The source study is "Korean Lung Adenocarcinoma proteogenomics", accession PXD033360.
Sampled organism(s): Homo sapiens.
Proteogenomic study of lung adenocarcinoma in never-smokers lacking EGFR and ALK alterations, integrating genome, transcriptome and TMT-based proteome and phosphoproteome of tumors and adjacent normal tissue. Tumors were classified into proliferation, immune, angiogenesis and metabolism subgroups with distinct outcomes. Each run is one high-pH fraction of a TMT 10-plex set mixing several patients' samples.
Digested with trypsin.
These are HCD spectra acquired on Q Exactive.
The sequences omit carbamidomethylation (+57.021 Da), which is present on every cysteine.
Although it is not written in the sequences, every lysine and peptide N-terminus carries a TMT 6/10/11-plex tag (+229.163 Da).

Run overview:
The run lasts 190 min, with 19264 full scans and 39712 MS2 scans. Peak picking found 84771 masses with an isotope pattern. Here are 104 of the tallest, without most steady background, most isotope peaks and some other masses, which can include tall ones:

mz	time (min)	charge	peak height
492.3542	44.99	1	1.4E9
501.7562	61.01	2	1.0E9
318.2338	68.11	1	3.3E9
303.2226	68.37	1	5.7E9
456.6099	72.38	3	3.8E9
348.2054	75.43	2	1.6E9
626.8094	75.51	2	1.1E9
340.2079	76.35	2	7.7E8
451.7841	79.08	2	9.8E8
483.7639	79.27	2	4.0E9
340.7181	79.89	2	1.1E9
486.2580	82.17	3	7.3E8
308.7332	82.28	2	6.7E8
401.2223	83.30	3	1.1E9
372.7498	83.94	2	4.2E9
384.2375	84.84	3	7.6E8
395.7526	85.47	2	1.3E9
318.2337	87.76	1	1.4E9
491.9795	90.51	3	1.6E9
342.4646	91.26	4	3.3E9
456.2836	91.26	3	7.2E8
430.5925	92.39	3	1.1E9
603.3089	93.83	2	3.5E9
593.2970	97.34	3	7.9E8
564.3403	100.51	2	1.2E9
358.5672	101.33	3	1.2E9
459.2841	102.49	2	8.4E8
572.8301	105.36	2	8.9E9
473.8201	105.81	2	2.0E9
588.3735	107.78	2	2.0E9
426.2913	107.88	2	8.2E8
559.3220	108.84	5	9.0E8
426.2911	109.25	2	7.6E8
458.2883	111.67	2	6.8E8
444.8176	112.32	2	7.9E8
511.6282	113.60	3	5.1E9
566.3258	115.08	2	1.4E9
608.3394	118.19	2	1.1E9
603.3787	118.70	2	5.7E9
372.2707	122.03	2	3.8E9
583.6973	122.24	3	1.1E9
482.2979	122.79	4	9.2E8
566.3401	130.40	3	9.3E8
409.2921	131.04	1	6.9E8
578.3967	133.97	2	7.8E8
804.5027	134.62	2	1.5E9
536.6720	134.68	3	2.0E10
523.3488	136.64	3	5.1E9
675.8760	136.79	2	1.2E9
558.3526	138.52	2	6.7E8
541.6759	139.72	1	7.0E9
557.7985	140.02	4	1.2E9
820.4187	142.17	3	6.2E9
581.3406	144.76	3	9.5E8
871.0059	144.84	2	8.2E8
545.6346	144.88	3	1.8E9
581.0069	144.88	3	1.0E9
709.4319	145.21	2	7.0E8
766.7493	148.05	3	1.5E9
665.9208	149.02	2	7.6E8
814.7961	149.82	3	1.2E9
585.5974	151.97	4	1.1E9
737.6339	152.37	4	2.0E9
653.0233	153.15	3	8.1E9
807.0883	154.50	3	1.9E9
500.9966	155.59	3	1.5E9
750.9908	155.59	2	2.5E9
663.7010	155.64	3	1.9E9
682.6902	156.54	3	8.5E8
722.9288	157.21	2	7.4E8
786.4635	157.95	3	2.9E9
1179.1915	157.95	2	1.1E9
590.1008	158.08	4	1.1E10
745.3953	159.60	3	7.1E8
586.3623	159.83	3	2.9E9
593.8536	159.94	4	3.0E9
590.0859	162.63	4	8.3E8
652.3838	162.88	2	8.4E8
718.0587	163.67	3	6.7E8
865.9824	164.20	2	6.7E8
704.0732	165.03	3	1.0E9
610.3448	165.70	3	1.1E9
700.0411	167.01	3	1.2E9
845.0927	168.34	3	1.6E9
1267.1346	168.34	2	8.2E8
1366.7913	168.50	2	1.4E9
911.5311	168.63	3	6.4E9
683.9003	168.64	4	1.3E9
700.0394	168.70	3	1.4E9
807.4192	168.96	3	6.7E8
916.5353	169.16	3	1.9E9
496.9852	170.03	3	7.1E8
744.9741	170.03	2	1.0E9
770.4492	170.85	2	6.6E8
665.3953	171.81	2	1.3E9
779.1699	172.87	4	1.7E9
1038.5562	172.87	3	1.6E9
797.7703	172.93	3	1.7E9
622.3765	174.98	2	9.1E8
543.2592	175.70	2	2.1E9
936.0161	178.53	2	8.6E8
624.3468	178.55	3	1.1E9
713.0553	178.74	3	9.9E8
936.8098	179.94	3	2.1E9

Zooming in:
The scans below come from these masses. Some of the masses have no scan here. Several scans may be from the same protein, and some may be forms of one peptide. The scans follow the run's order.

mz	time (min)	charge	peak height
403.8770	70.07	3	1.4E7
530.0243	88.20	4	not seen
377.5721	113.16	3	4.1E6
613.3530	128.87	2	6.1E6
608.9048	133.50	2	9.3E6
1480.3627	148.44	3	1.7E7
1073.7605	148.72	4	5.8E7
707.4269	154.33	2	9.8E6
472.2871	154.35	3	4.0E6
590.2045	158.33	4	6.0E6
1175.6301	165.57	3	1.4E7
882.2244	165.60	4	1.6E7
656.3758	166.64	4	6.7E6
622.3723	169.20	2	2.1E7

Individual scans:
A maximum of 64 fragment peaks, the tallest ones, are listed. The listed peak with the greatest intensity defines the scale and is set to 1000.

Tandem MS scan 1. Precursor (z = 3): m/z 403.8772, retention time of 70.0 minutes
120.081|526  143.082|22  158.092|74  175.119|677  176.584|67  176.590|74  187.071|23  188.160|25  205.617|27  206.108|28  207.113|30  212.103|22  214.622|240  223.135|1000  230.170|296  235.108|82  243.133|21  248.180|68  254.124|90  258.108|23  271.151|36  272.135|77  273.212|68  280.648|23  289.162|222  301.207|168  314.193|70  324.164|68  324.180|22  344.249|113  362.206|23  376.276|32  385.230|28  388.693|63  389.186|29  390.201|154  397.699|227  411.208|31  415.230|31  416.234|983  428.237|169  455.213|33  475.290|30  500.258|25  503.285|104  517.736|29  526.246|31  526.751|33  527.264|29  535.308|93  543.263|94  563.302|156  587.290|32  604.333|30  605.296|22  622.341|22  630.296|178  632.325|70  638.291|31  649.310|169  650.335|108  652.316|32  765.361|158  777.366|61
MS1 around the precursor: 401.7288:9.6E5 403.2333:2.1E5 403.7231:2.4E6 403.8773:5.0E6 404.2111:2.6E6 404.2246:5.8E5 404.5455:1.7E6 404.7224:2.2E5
Explained peaks:
| m/z | ion |
|---|---|
| 175.119 | y1 +R |
| 223.135 | y3^2 +NR |
| 280.648 | y4^2 +D |
| 324.164 | y5^2 +S |
| 397.699 | y6^2 +F |
| 455.213 | y7^2 +D |
| 301.207 | b1 +A |
| 416.234 | b2 +D |
| 563.302 | b3 +F |
| 650.335 | b4 +S |
| 765.361 | b5 +D |
| 158.092 | y1-NH3 |
| 314.193 | y2-NH3 |
| 428.237 | y3-NH3 |
| 214.622 | y3-NH3^2 |
| 543.263 | y4-NH3 |
| 272.135 | y4-NH3^2 |
| 630.296 | y5-NH3 |
| 777.366 | y6-NH3 |
| 388.693 | y6-H2O^2 |
| 389.186 | y6-NH3^2 |
| 632.325 | b4-H2O |
| 273.212 | a1 |
| 535.308 | a3 |
| 622.341 | a4 |
| 207.113 | int(FS-CO) |
| 235.108 | int(FS) |
| 271.151 | int(NR) |
| 120.081 | immonium F |
| 230.170 | cleaved tag |
Candidate: ADFSDNRR
Confidence: almost certain, 99%
Source protein: Beta-glucuronidase (GUSB, P08236)

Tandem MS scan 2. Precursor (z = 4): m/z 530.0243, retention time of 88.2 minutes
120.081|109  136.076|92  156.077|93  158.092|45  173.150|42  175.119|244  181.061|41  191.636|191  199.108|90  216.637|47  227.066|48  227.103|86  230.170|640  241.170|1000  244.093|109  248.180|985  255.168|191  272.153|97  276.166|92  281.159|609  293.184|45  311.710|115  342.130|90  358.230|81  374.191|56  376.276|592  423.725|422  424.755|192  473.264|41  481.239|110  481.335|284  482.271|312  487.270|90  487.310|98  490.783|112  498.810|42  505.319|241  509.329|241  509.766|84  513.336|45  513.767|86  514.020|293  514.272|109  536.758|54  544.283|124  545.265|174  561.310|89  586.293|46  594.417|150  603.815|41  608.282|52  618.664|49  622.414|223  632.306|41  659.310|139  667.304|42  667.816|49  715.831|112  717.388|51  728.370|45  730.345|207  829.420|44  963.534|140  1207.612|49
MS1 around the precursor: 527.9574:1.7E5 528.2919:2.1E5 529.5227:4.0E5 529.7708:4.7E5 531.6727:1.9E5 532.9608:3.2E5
Explained peaks:
| m/z | ion |
|---|---|
| 175.119 | y1 +R |
| 276.166 | y2 +T |
| 216.637 | y3^2 +R |
| 561.310 | y4 +E |
| 281.159 | y4^2 |
| 374.191 | y6^2 +AD |
| 423.725 | y7^2 +V |
| 481.239 | y8^2 +D |
| 545.265 | y9^2 +Q |
| 667.304 | y11^2 +ED |
| 715.831 | y12^2 +P |
| 158.092 | y1-NH3 |
| 544.283 | y4-NH3 |
| 272.153 | y4-H2O^2 |
| 659.310 | y5-NH3 |
| 730.345 | y6-NH3 |
| 829.420 | y7-NH3 |
| 536.758 | y9-NH3^2 |
| 509.329 | b3-CH4SO |
| 622.414 | b4-CH4SO |
| 963.534 | b7-CH4SO |
| 513.767 | precursor-CH4SO^4 |
| 342.130 | int(PED) |
| 230.170 | cleaved tag |
| 514.020 | precursor-CH4SO^4 13C |
| 514.272 | precursor-CH4SO^4 13C2 |
Candidate: M(ox)PVLPEDQDVADERTR at M+1
Confidence: highly likely, 85%
Also possible: MP(ox)VLPEDQDVADERTR at M+1, less likely, 5%
Source protein: Phospholipid-transporting ATPase ABCA3 (ABCA3, Q99758)

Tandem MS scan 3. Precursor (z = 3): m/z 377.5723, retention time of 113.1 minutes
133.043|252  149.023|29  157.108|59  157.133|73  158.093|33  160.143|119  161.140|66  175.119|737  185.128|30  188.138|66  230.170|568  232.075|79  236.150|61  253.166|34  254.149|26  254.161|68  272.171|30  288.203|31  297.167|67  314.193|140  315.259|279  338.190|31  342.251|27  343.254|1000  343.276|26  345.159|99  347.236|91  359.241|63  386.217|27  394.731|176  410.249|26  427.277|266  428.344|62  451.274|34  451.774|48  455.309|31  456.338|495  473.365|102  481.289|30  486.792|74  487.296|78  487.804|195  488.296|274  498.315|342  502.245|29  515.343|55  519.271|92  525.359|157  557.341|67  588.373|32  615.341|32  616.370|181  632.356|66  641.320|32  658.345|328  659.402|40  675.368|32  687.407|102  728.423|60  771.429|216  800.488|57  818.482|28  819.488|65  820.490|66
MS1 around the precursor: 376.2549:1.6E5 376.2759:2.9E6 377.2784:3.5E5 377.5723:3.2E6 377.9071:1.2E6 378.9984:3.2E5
Explained peaks:
| m/z | ion |
|---|---|
| 175.119 | y1 +R |
| 515.343 | y4 +ALR |
| 675.368 | y5 +C |
| 338.190 | y5^2 |
| 394.731 | y6^2 +L |
| 343.254 | b1 +I |
| 456.338 | b2 +L |
| 616.370 | b3 +C |
| 687.407 | b4 +A |
| 800.488 | b5 +L |
| 157.108 | y1-H2O |
| 158.093 | y1-NH3 |
| 314.193 | y2-NH3 |
| 427.277 | y3-NH3 |
| 498.315 | y4-NH3 |
| 658.345 | y5-NH3 |
| 771.429 | y6-NH3 |
| 386.217 | y6-NH3^2 |
| 315.259 | a1 |
| 428.344 | a2 |
| 588.373 | a3 |
| 157.133 | int(AL-CO) |
| 185.128 | int(AL) |
| 232.075 | int(CA) |
| 345.159 | int(LCA) |
| 133.043 | immonium C(cam) |
| 230.170 | cleaved tag |
Candidate: ILCALRR
Confidence: highly likely, 90%
Also possible: LLCALRR, less likely, 5%
Source protein: Phospholipid-transporting ATPase ABCA3 (ABCA3, Q99758) (or a close relative)

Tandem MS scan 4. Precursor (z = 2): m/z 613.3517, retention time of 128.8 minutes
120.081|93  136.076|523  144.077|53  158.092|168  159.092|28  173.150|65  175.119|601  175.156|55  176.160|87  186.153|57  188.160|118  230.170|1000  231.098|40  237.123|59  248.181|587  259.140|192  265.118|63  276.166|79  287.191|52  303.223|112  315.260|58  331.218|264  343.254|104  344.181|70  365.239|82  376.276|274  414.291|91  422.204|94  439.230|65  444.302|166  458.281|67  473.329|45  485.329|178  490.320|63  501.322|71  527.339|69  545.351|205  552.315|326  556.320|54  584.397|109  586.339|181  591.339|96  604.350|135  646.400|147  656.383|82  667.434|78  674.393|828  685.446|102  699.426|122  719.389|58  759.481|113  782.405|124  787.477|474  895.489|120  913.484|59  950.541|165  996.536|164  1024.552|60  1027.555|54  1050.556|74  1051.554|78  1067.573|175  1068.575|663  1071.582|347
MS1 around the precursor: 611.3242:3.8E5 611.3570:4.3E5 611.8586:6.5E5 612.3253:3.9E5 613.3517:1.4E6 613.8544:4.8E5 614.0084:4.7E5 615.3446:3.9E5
Explained peaks:
| m/z | ion |
|---|---|
| 175.119 | y1 +R |
| 276.166 | y2 +T |
| 439.230 | y3 +Y |
| 552.315 | y4 +L |
| 782.405 | y6 +TE |
| 895.489 | y7 +L |
| 331.218 | b1 +T |
| 444.302 | b2 +L |
| 545.351 | b3 +T |
| 674.393 | b4 +E |
| 787.477 | b5 +L |
| 950.541 | b6 +Y |
| 158.092 | y1-NH3 |
| 259.140 | y2-NH3 |
| 422.204 | y3-NH3 |
| 527.339 | b3-H2O |
| 656.383 | b4-H2O |
| 303.223 | a1 |
| 646.400 | a4 |
| 759.481 | a5 |
| 604.350 | precursor-H2O^2 |
| 231.098 | int(TE) |
| 237.123 | int(YT-CO) |
| 265.118 | int(YT) |
| 344.181 | int(LTE) |
| 136.076 | immonium Y |
| 230.170 | cleaved tag |
Candidate: TLTELYTR
Confidence: almost certain, 99%
Source protein: Phospholipid-transporting ATPase ABCA3 (ABCA3, Q99758)

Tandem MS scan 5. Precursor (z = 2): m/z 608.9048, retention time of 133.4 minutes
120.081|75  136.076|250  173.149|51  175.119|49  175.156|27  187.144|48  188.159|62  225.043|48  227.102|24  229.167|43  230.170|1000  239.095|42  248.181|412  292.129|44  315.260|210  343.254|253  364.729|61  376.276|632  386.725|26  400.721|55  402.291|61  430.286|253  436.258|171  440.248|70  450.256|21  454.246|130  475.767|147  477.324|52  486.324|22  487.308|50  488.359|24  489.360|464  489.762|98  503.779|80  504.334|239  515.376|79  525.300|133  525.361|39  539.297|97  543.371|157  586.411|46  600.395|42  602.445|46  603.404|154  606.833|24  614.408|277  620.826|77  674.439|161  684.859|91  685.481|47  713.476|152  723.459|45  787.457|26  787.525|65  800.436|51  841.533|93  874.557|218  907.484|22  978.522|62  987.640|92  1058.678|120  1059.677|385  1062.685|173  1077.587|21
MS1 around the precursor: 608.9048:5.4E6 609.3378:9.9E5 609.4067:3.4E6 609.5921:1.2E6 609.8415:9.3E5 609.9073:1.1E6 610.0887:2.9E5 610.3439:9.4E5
Explained peaks:
| m/z | ion |
|---|---|
| 376.276 | y1 +K |
| 504.334 | y2 +Q |
| 603.404 | y3 +V |
| 674.439 | y4 +A |
| 787.525 | y5 +L |
| 874.557 | y6 +S |
| 343.254 | b1 +L |
| 430.286 | b2 +S |
| 543.371 | b3 +L |
| 614.408 | b4 +A |
| 713.476 | b5 +V |
| 841.533 | b6 +Q |
| 486.324 | y2-H2O |
| 487.308 | y2-NH3 |
| 525.361 | b3-H2O |
| 315.260 | a1 |
| 402.291 | a2 |
| 515.376 | a3 |
| 586.411 | a4 |
| 685.481 | a5 |
| 600.395 | precursor-NH3^2 |
| 230.170 | cleaved tag |
Candidate: LSLAVQK
Confidence: almost certain, 99%
Source protein: Phospholipid-transporting ATPase ABCA3 (ABCA3, Q99758)

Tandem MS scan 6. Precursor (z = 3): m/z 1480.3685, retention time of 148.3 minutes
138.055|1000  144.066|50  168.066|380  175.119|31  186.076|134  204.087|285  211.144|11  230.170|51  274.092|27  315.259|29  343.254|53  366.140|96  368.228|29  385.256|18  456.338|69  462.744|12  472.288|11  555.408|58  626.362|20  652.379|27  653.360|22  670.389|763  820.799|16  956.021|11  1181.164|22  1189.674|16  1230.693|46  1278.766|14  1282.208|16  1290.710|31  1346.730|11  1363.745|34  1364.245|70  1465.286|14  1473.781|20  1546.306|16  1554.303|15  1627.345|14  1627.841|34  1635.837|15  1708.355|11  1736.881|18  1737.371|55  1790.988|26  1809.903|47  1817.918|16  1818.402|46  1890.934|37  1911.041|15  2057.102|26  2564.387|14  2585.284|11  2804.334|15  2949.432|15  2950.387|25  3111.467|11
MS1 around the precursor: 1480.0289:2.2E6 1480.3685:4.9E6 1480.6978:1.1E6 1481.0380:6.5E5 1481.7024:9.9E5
Explained peaks:
| m/z | ion |
|---|---|
| 175.119 | y1 +R |
| 385.256 | y3 +PL |
| 472.288 | y4 +S |
| 670.389 | y6 +PT |
| 343.254 | b1 +I |
| 456.338 | b2 +I |
| 555.408 | b3 +V |
| 1278.766 | b9 |
| 368.228 | y3-NH3 |
| 652.379 | y6-H2O |
| 653.360 | y6-NH3 |
| 315.259 | a1 |
| 138.055 | HexNAc fragment |
| 144.066 | HexNAc fragment |
| 168.066 | HexNAc-2H2O |
| 186.076 | HexNAc-H2O |
| 204.087 | HexNAc |
| 366.140 | HexHexNAc |
| 1290.710 | Y1^2 |
| 1363.745 | Y1+Fuc^2 |
| 1465.286 | Y2+Fuc^2 |
| 1554.303 | Y4^2 |
| 211.144 | int(PL) |
| 230.170 | cleaved tag |
| 1364.245 | Y1+Fuc^2 13C |
Candidate: IIVPLNNRENISDPTSPLR with an N-glycan of about 2061 Da, composition not settled, taking the precursor as the M+1 isotope peak
Confidence: highly likely, 90%
Source protein: Immunoglobulin J chain (JCHAIN, P01591)

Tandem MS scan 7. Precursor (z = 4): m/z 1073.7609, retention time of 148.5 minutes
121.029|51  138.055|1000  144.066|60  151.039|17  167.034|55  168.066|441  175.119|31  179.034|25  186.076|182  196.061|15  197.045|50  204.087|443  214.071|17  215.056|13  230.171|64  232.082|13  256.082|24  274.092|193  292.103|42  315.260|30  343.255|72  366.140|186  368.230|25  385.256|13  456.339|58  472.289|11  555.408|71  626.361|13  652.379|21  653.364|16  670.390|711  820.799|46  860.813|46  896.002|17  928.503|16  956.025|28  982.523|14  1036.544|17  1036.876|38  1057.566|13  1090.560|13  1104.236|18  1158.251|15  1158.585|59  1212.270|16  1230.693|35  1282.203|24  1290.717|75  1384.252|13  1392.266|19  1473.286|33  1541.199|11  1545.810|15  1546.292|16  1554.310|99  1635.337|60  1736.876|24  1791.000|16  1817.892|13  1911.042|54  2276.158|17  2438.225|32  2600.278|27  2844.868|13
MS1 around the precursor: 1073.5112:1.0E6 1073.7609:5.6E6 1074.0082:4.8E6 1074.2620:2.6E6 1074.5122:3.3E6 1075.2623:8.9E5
Explained peaks:
| m/z | ion |
|---|---|
| 175.119 | y1 +R |
| 385.256 | y3 +PL |
| 472.289 | y4 +S |
| 670.390 | y6 +PT |
| 343.255 | b1 +I |
| 456.339 | b2 +I |
| 555.408 | b3 +V |
| 368.230 | y3-NH3 |
| 652.379 | y6-H2O |
| 653.364 | y6-NH3 |
| 315.260 | a1 |
| 138.055 | HexNAc fragment |
| 144.066 | HexNAc fragment |
| 168.066 | HexNAc-2H2O |
| 186.076 | HexNAc-H2O |
| 204.087 | HexNAc |
| 274.092 | NeuAc-H2O |
| 292.103 | NeuAc |
| 366.140 | HexHexNAc |
| 860.813 | Y1^3 |
| 928.503 | Y2^3 |
| 982.523 | Y3^3 |
| 1036.544 | Y4^3 |
| 1090.560 | Y5^3 |
| 1290.717 | Y1^2 |
| 1392.266 | Y2^2 |
| 1473.286 | Y3^2 |
| 1554.310 | Y4^2 |
| 1635.337 | Y5^2 |
| 230.171 | cleaved tag |
| 1036.876 | Y4^3 13C |
Candidate: IIVPLNNREN(HexNAc4Hex5NeuAc1)ISDPTSPLR at M+1
Confidence: highly likely, 90%
Source protein: Immunoglobulin J chain (JCHAIN, P01591)

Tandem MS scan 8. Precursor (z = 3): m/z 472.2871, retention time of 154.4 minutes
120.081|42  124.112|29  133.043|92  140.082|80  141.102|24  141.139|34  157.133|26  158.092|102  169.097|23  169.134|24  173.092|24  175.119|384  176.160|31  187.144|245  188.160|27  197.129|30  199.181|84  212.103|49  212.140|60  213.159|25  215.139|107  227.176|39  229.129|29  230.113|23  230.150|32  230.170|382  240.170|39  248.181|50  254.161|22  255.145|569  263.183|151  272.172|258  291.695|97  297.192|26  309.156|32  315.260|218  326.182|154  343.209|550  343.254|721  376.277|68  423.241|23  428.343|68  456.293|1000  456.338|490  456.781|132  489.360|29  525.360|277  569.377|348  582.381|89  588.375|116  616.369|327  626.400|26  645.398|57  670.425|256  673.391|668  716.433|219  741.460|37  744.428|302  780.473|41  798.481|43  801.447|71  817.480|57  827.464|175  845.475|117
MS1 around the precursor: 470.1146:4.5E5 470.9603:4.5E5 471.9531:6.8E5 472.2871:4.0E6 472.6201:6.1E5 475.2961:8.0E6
Explained peaks:
| m/z | ion |
|---|---|
| 175.119 | y1 +R |
| 272.172 | y2 +P |
| 343.209 | y3 +A |
| 456.293 | y4 +I |
| 569.377 | y5 +L |
| 670.425 | y6 +T |
| 741.460 | y7 +A |
| 798.481 | y8 +G |
| 343.254 | b1 +L |
| 456.338 | b2 +L |
| 616.369 | b3 +C |
| 673.391 | b4 +G |
| 744.428 | b5 +A |
| 845.475 | b6 +T |
| 158.092 | y1-NH3 |
| 254.161 | y2-H2O |
| 255.145 | y2-NH3 |
| 326.182 | y3-NH3 |
| 780.473 | y8-H2O |
| 827.464 | b6-H2O |
| 315.260 | a1 |
| 428.343 | a2 |
| 588.375 | a3 |
| 645.398 | a4 |
| 716.433 | a5 |
| 817.480 | a6 |
| 141.102 | int(AP-CO) |
| 169.097 | int(AP) |
| 173.092 | int(AT) |
| 187.144 | int(TL-CO) |
| 197.129 | int(TL-H2O) |
| 199.181 | int(LI-CO) |
| 212.103 | int(GAT-H2O) |
| 215.139 | int(TL) |
| 227.176 | int(LI) |
| 230.113 | int(GAT) |
| 133.043 | immonium C(cam) |
| 230.170 | cleaved tag |
Candidate: LLCGATLIAPR at M+1
Confidence: almost certain, 99%
Source protein: Kallikrein-11 (KLK11, Q9UBX7)

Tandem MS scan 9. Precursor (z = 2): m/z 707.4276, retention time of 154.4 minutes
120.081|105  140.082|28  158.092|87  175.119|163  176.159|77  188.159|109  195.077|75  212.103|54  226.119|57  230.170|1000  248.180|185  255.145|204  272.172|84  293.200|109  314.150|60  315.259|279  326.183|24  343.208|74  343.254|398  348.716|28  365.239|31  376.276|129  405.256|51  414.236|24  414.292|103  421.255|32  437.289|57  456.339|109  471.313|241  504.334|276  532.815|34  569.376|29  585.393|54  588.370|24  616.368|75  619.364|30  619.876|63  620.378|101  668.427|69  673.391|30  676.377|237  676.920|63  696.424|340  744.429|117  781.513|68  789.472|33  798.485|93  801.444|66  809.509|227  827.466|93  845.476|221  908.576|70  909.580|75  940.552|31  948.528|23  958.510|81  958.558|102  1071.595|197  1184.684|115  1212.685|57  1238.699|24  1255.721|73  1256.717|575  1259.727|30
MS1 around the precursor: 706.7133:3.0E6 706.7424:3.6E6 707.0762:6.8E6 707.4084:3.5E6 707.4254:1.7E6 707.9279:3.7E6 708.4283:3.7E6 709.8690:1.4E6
Explained peaks:
| m/z | ion |
|---|---|
| 175.119 | y1 +R |
| 272.172 | y2 +P |
| 343.208 | y3 +A |
| 569.376 | y5 +LI |
| 798.485 | y8 +GAT |
| 958.510 | y9 +C |
| 1071.595 | y10 +L |
| 343.254 | b1 +L |
| 456.339 | b2 +L |
| 616.368 | b3 +C |
| 673.391 | b4 +G |
| 744.429 | b5 +A |
| 845.476 | b6 +T |
| 958.558 | b7 +L |
| 158.092 | y1-NH3 |
| 255.145 | y2-NH3 |
| 326.183 | y3-NH3 |
| 827.466 | b6-H2O |
| 940.552 | b7-H2O |
| 315.259 | a1 |
| 588.370 | a3 |
| 230.170 | cleaved tag |
Candidate: LLCGATLIAPR
Confidence: almost certain, 99%
Source protein: Kallikrein-11 (KLK11, Q9UBX7)

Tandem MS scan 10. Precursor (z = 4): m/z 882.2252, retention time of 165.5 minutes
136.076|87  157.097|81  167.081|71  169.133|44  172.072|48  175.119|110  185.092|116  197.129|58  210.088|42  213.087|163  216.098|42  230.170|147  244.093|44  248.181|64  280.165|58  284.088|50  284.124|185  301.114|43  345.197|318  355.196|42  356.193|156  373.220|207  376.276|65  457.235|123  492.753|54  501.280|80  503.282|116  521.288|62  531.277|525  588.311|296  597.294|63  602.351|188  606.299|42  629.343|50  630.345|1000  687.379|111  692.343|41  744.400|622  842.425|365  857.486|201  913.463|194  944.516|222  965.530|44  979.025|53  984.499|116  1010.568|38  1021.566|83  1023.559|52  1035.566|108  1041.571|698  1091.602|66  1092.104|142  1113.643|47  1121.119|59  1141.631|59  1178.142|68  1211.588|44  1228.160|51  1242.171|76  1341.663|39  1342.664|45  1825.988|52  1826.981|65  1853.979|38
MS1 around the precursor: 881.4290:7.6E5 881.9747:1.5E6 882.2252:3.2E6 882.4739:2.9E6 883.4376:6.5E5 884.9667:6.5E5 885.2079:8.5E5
Explained peaks:
| m/z | ion |
|---|---|
| 175.119 | y1 +R |
| 373.220 | y3 +PT |
| 501.280 | y4 +Q |
| 588.311 | y5 +S |
| 687.379 | y6 +V |
| 744.400 | y7 +G |
| 857.486 | y8 +L |
| 944.516 | y9 +S |
| 1041.571 | y10 +P |
| 521.288 | y10^2 |
| 1091.602 | y20^2 |
| 345.197 | b1 +D |
| 531.277 | b2 +W |
| 630.345 | b3 +V |
| 842.425 | b5 +PD |
| 913.463 | b6 +A |
| 984.499 | b7 +A |
| 979.025 | b16^2 |
| 1035.566 | b17^2 +L |
| 1092.104 | b18^2 +I |
| 1242.171 | b21^2 +GNE |
| 356.193 | y3-NH3 |
| 1023.559 | y10-H2O |
| 1211.588 | b10-H2O |
| 503.282 | a2 |
| 602.351 | a3 |
| 157.097 | int(GV) |
| 167.081 | int(PS-H2O) |
| 169.133 | int(VP-CO) |
| 172.072 | int(GN) |
| 185.092 | int(PS) |
| 197.129 | int(VP) |
| 213.087 | int(PD) |
| 216.098 | int(SQ) |
| 244.093 | int(NE) |
| 284.124 | int(PDA) |
| 301.114 | int(GNE) |
| 355.196 | int(PSLG) |
| 136.076 | immonium Y |
| 230.170 | cleaved tag |
Candidate: DWVPDAAGTSLYVRPVLIGNEPSLGVSQPTR at M+2
Confidence: highly likely, 95%
Source protein: Branched-chain-amino-acid aminotransferase, mitochondrial (BCAT2, O15382)

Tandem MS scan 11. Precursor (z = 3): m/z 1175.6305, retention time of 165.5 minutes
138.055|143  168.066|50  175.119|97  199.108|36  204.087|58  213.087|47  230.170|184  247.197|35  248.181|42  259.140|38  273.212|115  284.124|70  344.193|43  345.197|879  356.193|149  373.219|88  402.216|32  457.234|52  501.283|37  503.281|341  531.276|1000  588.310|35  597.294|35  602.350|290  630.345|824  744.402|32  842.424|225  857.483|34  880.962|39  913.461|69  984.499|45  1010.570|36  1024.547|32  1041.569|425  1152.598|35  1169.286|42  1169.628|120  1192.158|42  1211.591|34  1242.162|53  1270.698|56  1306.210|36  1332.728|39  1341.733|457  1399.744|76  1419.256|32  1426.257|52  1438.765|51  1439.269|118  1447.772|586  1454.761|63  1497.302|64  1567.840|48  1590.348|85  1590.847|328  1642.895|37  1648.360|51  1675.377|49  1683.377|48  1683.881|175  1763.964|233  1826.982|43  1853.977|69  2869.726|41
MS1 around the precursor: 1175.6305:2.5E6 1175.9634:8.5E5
Explained peaks:
| m/z | ion |
|---|---|
| 175.119 | y1 +R |
| 373.219 | y3 +PT |
| 501.283 | y4 +Q |
| 588.310 | y5 +S |
| 344.193 | y6^2 +V |
| 744.402 | y7 +G |
| 857.483 | y8 +L |
| 1041.569 | y10 +PS |
| 1454.761 | y14 |
| 1567.840 | y15 +L |
| 1763.964 | y17 +PV |
| 1270.698 | y24^2 |
| 1306.210 | y25^2 +A |
| 1341.733 | y26^2 +A |
| 1447.772 | y28^2 +PD |
| 1497.302 | y29^2 +V |
| 1590.348 | y30^2 +W |
| 345.197 | b1 +D |
| 531.276 | b2 +W |
| 630.345 | b3 +V |
| 842.424 | b5 +PD |
| 913.461 | b6 +A |
| 984.499 | b7 +A |
| 880.962 | b14^2 |
| 1242.162 | b21^2 |
| 1419.256 | b25^2 |
| 1675.377 | b30^2 |
| 259.140 | y2-NH3 |
| 356.193 | y3-NH3 |
| 1024.547 | y10-NH3 |
| 1152.598 | y11-H2O |
| 1332.728 | y26-H2O^2 |
| 1438.765 | y28-H2O^2 |
| 1439.269 | y28-NH3^2 |
| 1211.591 | b10-H2O |
| 503.281 | a2 |
| 602.350 | a3 |
| 1169.286 | precursor-H2O^3 |
| 1169.628 | precursor-NH3^3 |
| 199.108 | int(PT) |
| 213.087 | int(PD) |
| 284.124 | int(PDA) |
| 230.170 | cleaved tag |
| 1590.847 | y30^2 13C |
Candidate: DWVPDAAGTSLYVRPVLIGNEPSLGVSQPTR at M+1
Confidence: almost certain, 99%
Source protein: Branched-chain-amino-acid aminotransferase, mitochondrial (BCAT2, O15382)

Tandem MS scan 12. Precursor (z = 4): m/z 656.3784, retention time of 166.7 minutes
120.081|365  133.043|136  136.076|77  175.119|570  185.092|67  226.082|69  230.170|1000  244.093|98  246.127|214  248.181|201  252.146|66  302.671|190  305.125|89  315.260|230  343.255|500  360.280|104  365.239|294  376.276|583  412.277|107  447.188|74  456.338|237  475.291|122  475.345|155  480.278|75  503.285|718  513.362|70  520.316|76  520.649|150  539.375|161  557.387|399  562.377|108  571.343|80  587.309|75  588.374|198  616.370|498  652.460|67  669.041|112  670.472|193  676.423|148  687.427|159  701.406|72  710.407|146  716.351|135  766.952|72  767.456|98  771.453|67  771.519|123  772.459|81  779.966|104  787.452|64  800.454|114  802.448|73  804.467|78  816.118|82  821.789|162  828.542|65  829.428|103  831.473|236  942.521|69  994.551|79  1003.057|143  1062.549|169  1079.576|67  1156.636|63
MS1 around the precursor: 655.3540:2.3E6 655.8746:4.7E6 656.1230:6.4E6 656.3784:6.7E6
Explained peaks:
| m/z | ion |
|---|---|
| 175.119 | y1 +R |
| 302.671 | y4^2 +CIR |
| 480.278 | y7^2 +LLE |
| 779.966 | y10^2 +KLE |
| 520.316 | y10^3 |
| 1003.057 | y14^2 |
| 669.041 | y14^3 |
| 343.255 | b1 +L |
| 503.285 | b2 +C |
| 616.370 | b3 +L |
| 800.454 | b5 +PS |
| 1062.549 | b7 +FD |
| 710.407 | b8^2 +K |
| 766.952 | b9^2 +L |
| 831.473 | b10^2 +E |
| 816.118 | b16^3 |
| 587.309 | y4-NH3 |
| 716.351 | y5-NH3 |
| 829.428 | y6-NH3 |
| 942.521 | y7-NH3 |
| 771.453 | y10-NH3^2 |
| 994.551 | y14-NH3^2 |
| 701.406 | b8-H2O^2 |
| 315.260 | a1 |
| 475.291 | a2 |
| 588.374 | a3 |
| 772.459 | a5 |
| 185.092 | int(PS) |
| 447.188 | int(PSFD) |
| 120.081 | immonium F |
| 133.043 | immonium C(cam) |
| 230.170 | cleaved tag |
| 520.649 | y10^3 13C |
| 767.456 | b9^2 13C |
Candidate: LCLPSFDKLELLECIRR at M+2
Confidence: almost certain, 99%
Source protein: Branched-chain-amino-acid aminotransferase, mitochondrial (BCAT2, O15382)

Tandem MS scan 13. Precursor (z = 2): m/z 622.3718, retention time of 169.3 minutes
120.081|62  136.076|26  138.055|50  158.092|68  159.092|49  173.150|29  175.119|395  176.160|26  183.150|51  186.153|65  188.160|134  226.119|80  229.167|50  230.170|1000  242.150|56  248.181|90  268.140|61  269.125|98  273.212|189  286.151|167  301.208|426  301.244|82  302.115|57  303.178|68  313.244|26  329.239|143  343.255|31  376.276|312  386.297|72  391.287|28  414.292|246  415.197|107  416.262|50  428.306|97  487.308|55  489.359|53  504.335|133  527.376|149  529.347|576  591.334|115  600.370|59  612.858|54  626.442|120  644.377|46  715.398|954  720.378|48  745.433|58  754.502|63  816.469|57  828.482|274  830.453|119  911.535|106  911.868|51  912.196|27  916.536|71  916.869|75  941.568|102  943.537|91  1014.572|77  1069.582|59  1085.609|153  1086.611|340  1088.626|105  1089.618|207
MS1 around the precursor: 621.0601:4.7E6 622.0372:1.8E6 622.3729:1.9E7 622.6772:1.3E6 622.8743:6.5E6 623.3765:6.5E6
Explained peaks:
| m/z | ion |
|---|---|
| 175.119 | y1 +R |
| 303.178 | y2 +Q |
| 416.262 | y3 +L |
| 529.347 | y4 +L |
| 644.377 | y5 +D |
| 830.453 | y6 +W |
| 943.537 | y7 +I |
| 301.208 | b1 +A |
| 414.292 | b2 +I |
| 600.370 | b3 +W |
| 715.398 | b4 +D |
| 828.482 | b5 +L |
| 941.568 | b6 +L |
| 158.092 | y1-NH3 |
| 286.151 | y2-NH3 |
| 273.212 | a1 |
| 386.297 | a2 |
| 242.150 | int(LQ) |
| 302.115 | int(WD) |
| 415.197 | int(IWD) |
| 159.092 | immonium W |
| 230.170 | cleaved tag |
Candidate: AIWDLLQR
Confidence: almost certain, 99%
Source protein: Phospholipid-transporting ATPase ABCA3 (ABCA3, Q99758)

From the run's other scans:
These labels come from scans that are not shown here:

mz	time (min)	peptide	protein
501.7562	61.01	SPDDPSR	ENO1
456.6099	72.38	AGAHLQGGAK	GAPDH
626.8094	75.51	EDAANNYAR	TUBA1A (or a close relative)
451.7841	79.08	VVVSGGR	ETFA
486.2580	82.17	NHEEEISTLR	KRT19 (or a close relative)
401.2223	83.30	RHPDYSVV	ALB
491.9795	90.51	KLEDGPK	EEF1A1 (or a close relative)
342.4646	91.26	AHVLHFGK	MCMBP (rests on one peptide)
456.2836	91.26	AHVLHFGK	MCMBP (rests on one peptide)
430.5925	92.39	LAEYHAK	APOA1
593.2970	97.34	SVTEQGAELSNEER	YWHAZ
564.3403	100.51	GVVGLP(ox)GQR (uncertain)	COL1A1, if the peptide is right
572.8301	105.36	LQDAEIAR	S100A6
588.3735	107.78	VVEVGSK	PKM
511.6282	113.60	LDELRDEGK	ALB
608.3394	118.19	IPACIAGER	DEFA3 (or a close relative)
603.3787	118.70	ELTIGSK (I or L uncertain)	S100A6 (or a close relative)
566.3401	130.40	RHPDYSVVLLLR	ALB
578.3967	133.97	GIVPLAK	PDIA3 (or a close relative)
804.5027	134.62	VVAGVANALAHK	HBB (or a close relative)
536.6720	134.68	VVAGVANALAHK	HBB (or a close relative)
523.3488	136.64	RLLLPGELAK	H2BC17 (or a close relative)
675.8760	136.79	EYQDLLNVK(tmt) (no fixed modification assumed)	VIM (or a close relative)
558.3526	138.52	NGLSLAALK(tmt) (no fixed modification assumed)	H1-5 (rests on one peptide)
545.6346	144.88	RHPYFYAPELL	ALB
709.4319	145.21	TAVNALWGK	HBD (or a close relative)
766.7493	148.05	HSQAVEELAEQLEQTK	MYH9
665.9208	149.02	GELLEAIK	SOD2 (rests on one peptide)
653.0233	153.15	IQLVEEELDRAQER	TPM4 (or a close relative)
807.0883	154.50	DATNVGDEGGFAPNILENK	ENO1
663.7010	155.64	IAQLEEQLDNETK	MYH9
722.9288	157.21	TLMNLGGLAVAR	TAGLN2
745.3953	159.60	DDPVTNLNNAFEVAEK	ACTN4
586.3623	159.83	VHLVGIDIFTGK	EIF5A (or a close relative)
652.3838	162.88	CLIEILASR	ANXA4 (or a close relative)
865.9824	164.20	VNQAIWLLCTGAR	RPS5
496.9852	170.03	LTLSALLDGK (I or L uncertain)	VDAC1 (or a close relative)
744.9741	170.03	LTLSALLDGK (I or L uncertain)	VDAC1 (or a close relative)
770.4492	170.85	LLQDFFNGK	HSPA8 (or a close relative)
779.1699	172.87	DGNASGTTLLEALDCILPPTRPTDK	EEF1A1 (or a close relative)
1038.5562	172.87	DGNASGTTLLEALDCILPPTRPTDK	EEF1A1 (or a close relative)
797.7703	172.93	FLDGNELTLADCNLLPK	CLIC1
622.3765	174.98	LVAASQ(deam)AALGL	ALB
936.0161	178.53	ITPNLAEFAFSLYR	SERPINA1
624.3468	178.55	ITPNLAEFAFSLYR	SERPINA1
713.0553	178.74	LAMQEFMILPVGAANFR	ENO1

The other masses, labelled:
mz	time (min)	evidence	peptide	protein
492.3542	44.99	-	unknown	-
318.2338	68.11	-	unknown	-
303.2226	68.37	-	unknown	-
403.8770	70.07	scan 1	ADFSDNRR	GUSB
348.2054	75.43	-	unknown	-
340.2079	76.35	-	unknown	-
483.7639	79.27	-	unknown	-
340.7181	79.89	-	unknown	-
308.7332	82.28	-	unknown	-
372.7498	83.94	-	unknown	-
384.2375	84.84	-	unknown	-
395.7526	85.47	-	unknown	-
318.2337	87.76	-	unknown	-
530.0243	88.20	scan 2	M(ox)PVLPEDQDVADERTR at M+1 (site uncertain)	ABCA3
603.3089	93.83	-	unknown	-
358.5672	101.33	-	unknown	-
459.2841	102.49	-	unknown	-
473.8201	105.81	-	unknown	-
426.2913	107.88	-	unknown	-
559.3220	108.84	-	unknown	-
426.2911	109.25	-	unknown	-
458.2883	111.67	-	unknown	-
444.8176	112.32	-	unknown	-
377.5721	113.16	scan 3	ILCALRR	ABCA3 (or a close relative)
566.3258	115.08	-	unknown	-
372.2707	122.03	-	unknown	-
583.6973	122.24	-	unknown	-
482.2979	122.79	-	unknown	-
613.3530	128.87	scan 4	TLTELYTR	ABCA3
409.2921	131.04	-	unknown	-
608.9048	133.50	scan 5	LSLAVQK	ABCA3
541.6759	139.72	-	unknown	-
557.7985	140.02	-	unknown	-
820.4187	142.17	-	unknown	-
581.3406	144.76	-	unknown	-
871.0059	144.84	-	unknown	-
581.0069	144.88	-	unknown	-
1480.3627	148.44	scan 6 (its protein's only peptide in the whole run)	IIVPLNNRENISDPTSPLR carrying about 2061 Da of N-glycan of unsettled composition, taking the precursor as the M+1 isotope peak	JCHAIN (rests on one peptide)
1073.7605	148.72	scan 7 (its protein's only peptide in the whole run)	IIVPLNNREN(HexNAc4Hex5NeuAc1)ISDPTSPLR at M+1	JCHAIN (rests on one peptide)
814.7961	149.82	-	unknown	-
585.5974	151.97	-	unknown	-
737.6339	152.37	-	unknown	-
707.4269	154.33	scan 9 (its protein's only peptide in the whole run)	LLCGATLIAPR	KLK11 (rests on one peptide)
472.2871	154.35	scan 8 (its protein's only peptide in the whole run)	LLCGATLIAPR at M+1	KLK11 (rests on one peptide)
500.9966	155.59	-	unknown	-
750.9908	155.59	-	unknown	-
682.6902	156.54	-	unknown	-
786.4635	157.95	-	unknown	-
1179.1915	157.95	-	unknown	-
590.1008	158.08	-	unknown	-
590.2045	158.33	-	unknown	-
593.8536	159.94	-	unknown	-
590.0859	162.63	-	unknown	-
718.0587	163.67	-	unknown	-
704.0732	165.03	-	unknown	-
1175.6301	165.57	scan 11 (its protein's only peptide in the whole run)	DWVPDAAGTSLYVRPVLIGNEPSLGVSQPTR at M+1	BCAT2 (rests on one peptide)
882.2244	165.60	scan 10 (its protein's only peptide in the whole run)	DWVPDAAGTSLYVRPVLIGNEPSLGVSQPTR at M+2	BCAT2 (rests on one peptide)
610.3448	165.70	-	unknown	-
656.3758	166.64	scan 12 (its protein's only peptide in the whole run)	LCLPSFDKLELLECIRR at M+2	BCAT2 (rests on one peptide)
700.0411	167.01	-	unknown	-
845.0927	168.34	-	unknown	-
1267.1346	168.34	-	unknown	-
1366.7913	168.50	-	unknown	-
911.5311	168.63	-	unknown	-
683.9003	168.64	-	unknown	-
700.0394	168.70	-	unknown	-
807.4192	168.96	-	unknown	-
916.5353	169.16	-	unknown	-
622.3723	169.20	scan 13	AIWDLLQR	ABCA3
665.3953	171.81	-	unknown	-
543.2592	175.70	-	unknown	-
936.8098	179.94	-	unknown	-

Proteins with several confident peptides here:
- Scans 2, 3, 4, 5 and 13: 5 peptides of Phospholipid-transporting ATPase ABCA3 (ABCA3, Q99758). These scans cover residues 702-709, 1335-1341, 1344-1367 and 1402-1408 of its 1704 residues. 1 of the peptides could also come from a close relative.
- Scans 10, 11 and 12: 2 peptides of Branched-chain-amino-acid aminotransferase, mitochondrial (BCAT2, O15382). These scans cover residues 134-150 and 157-187 of its 392 residues.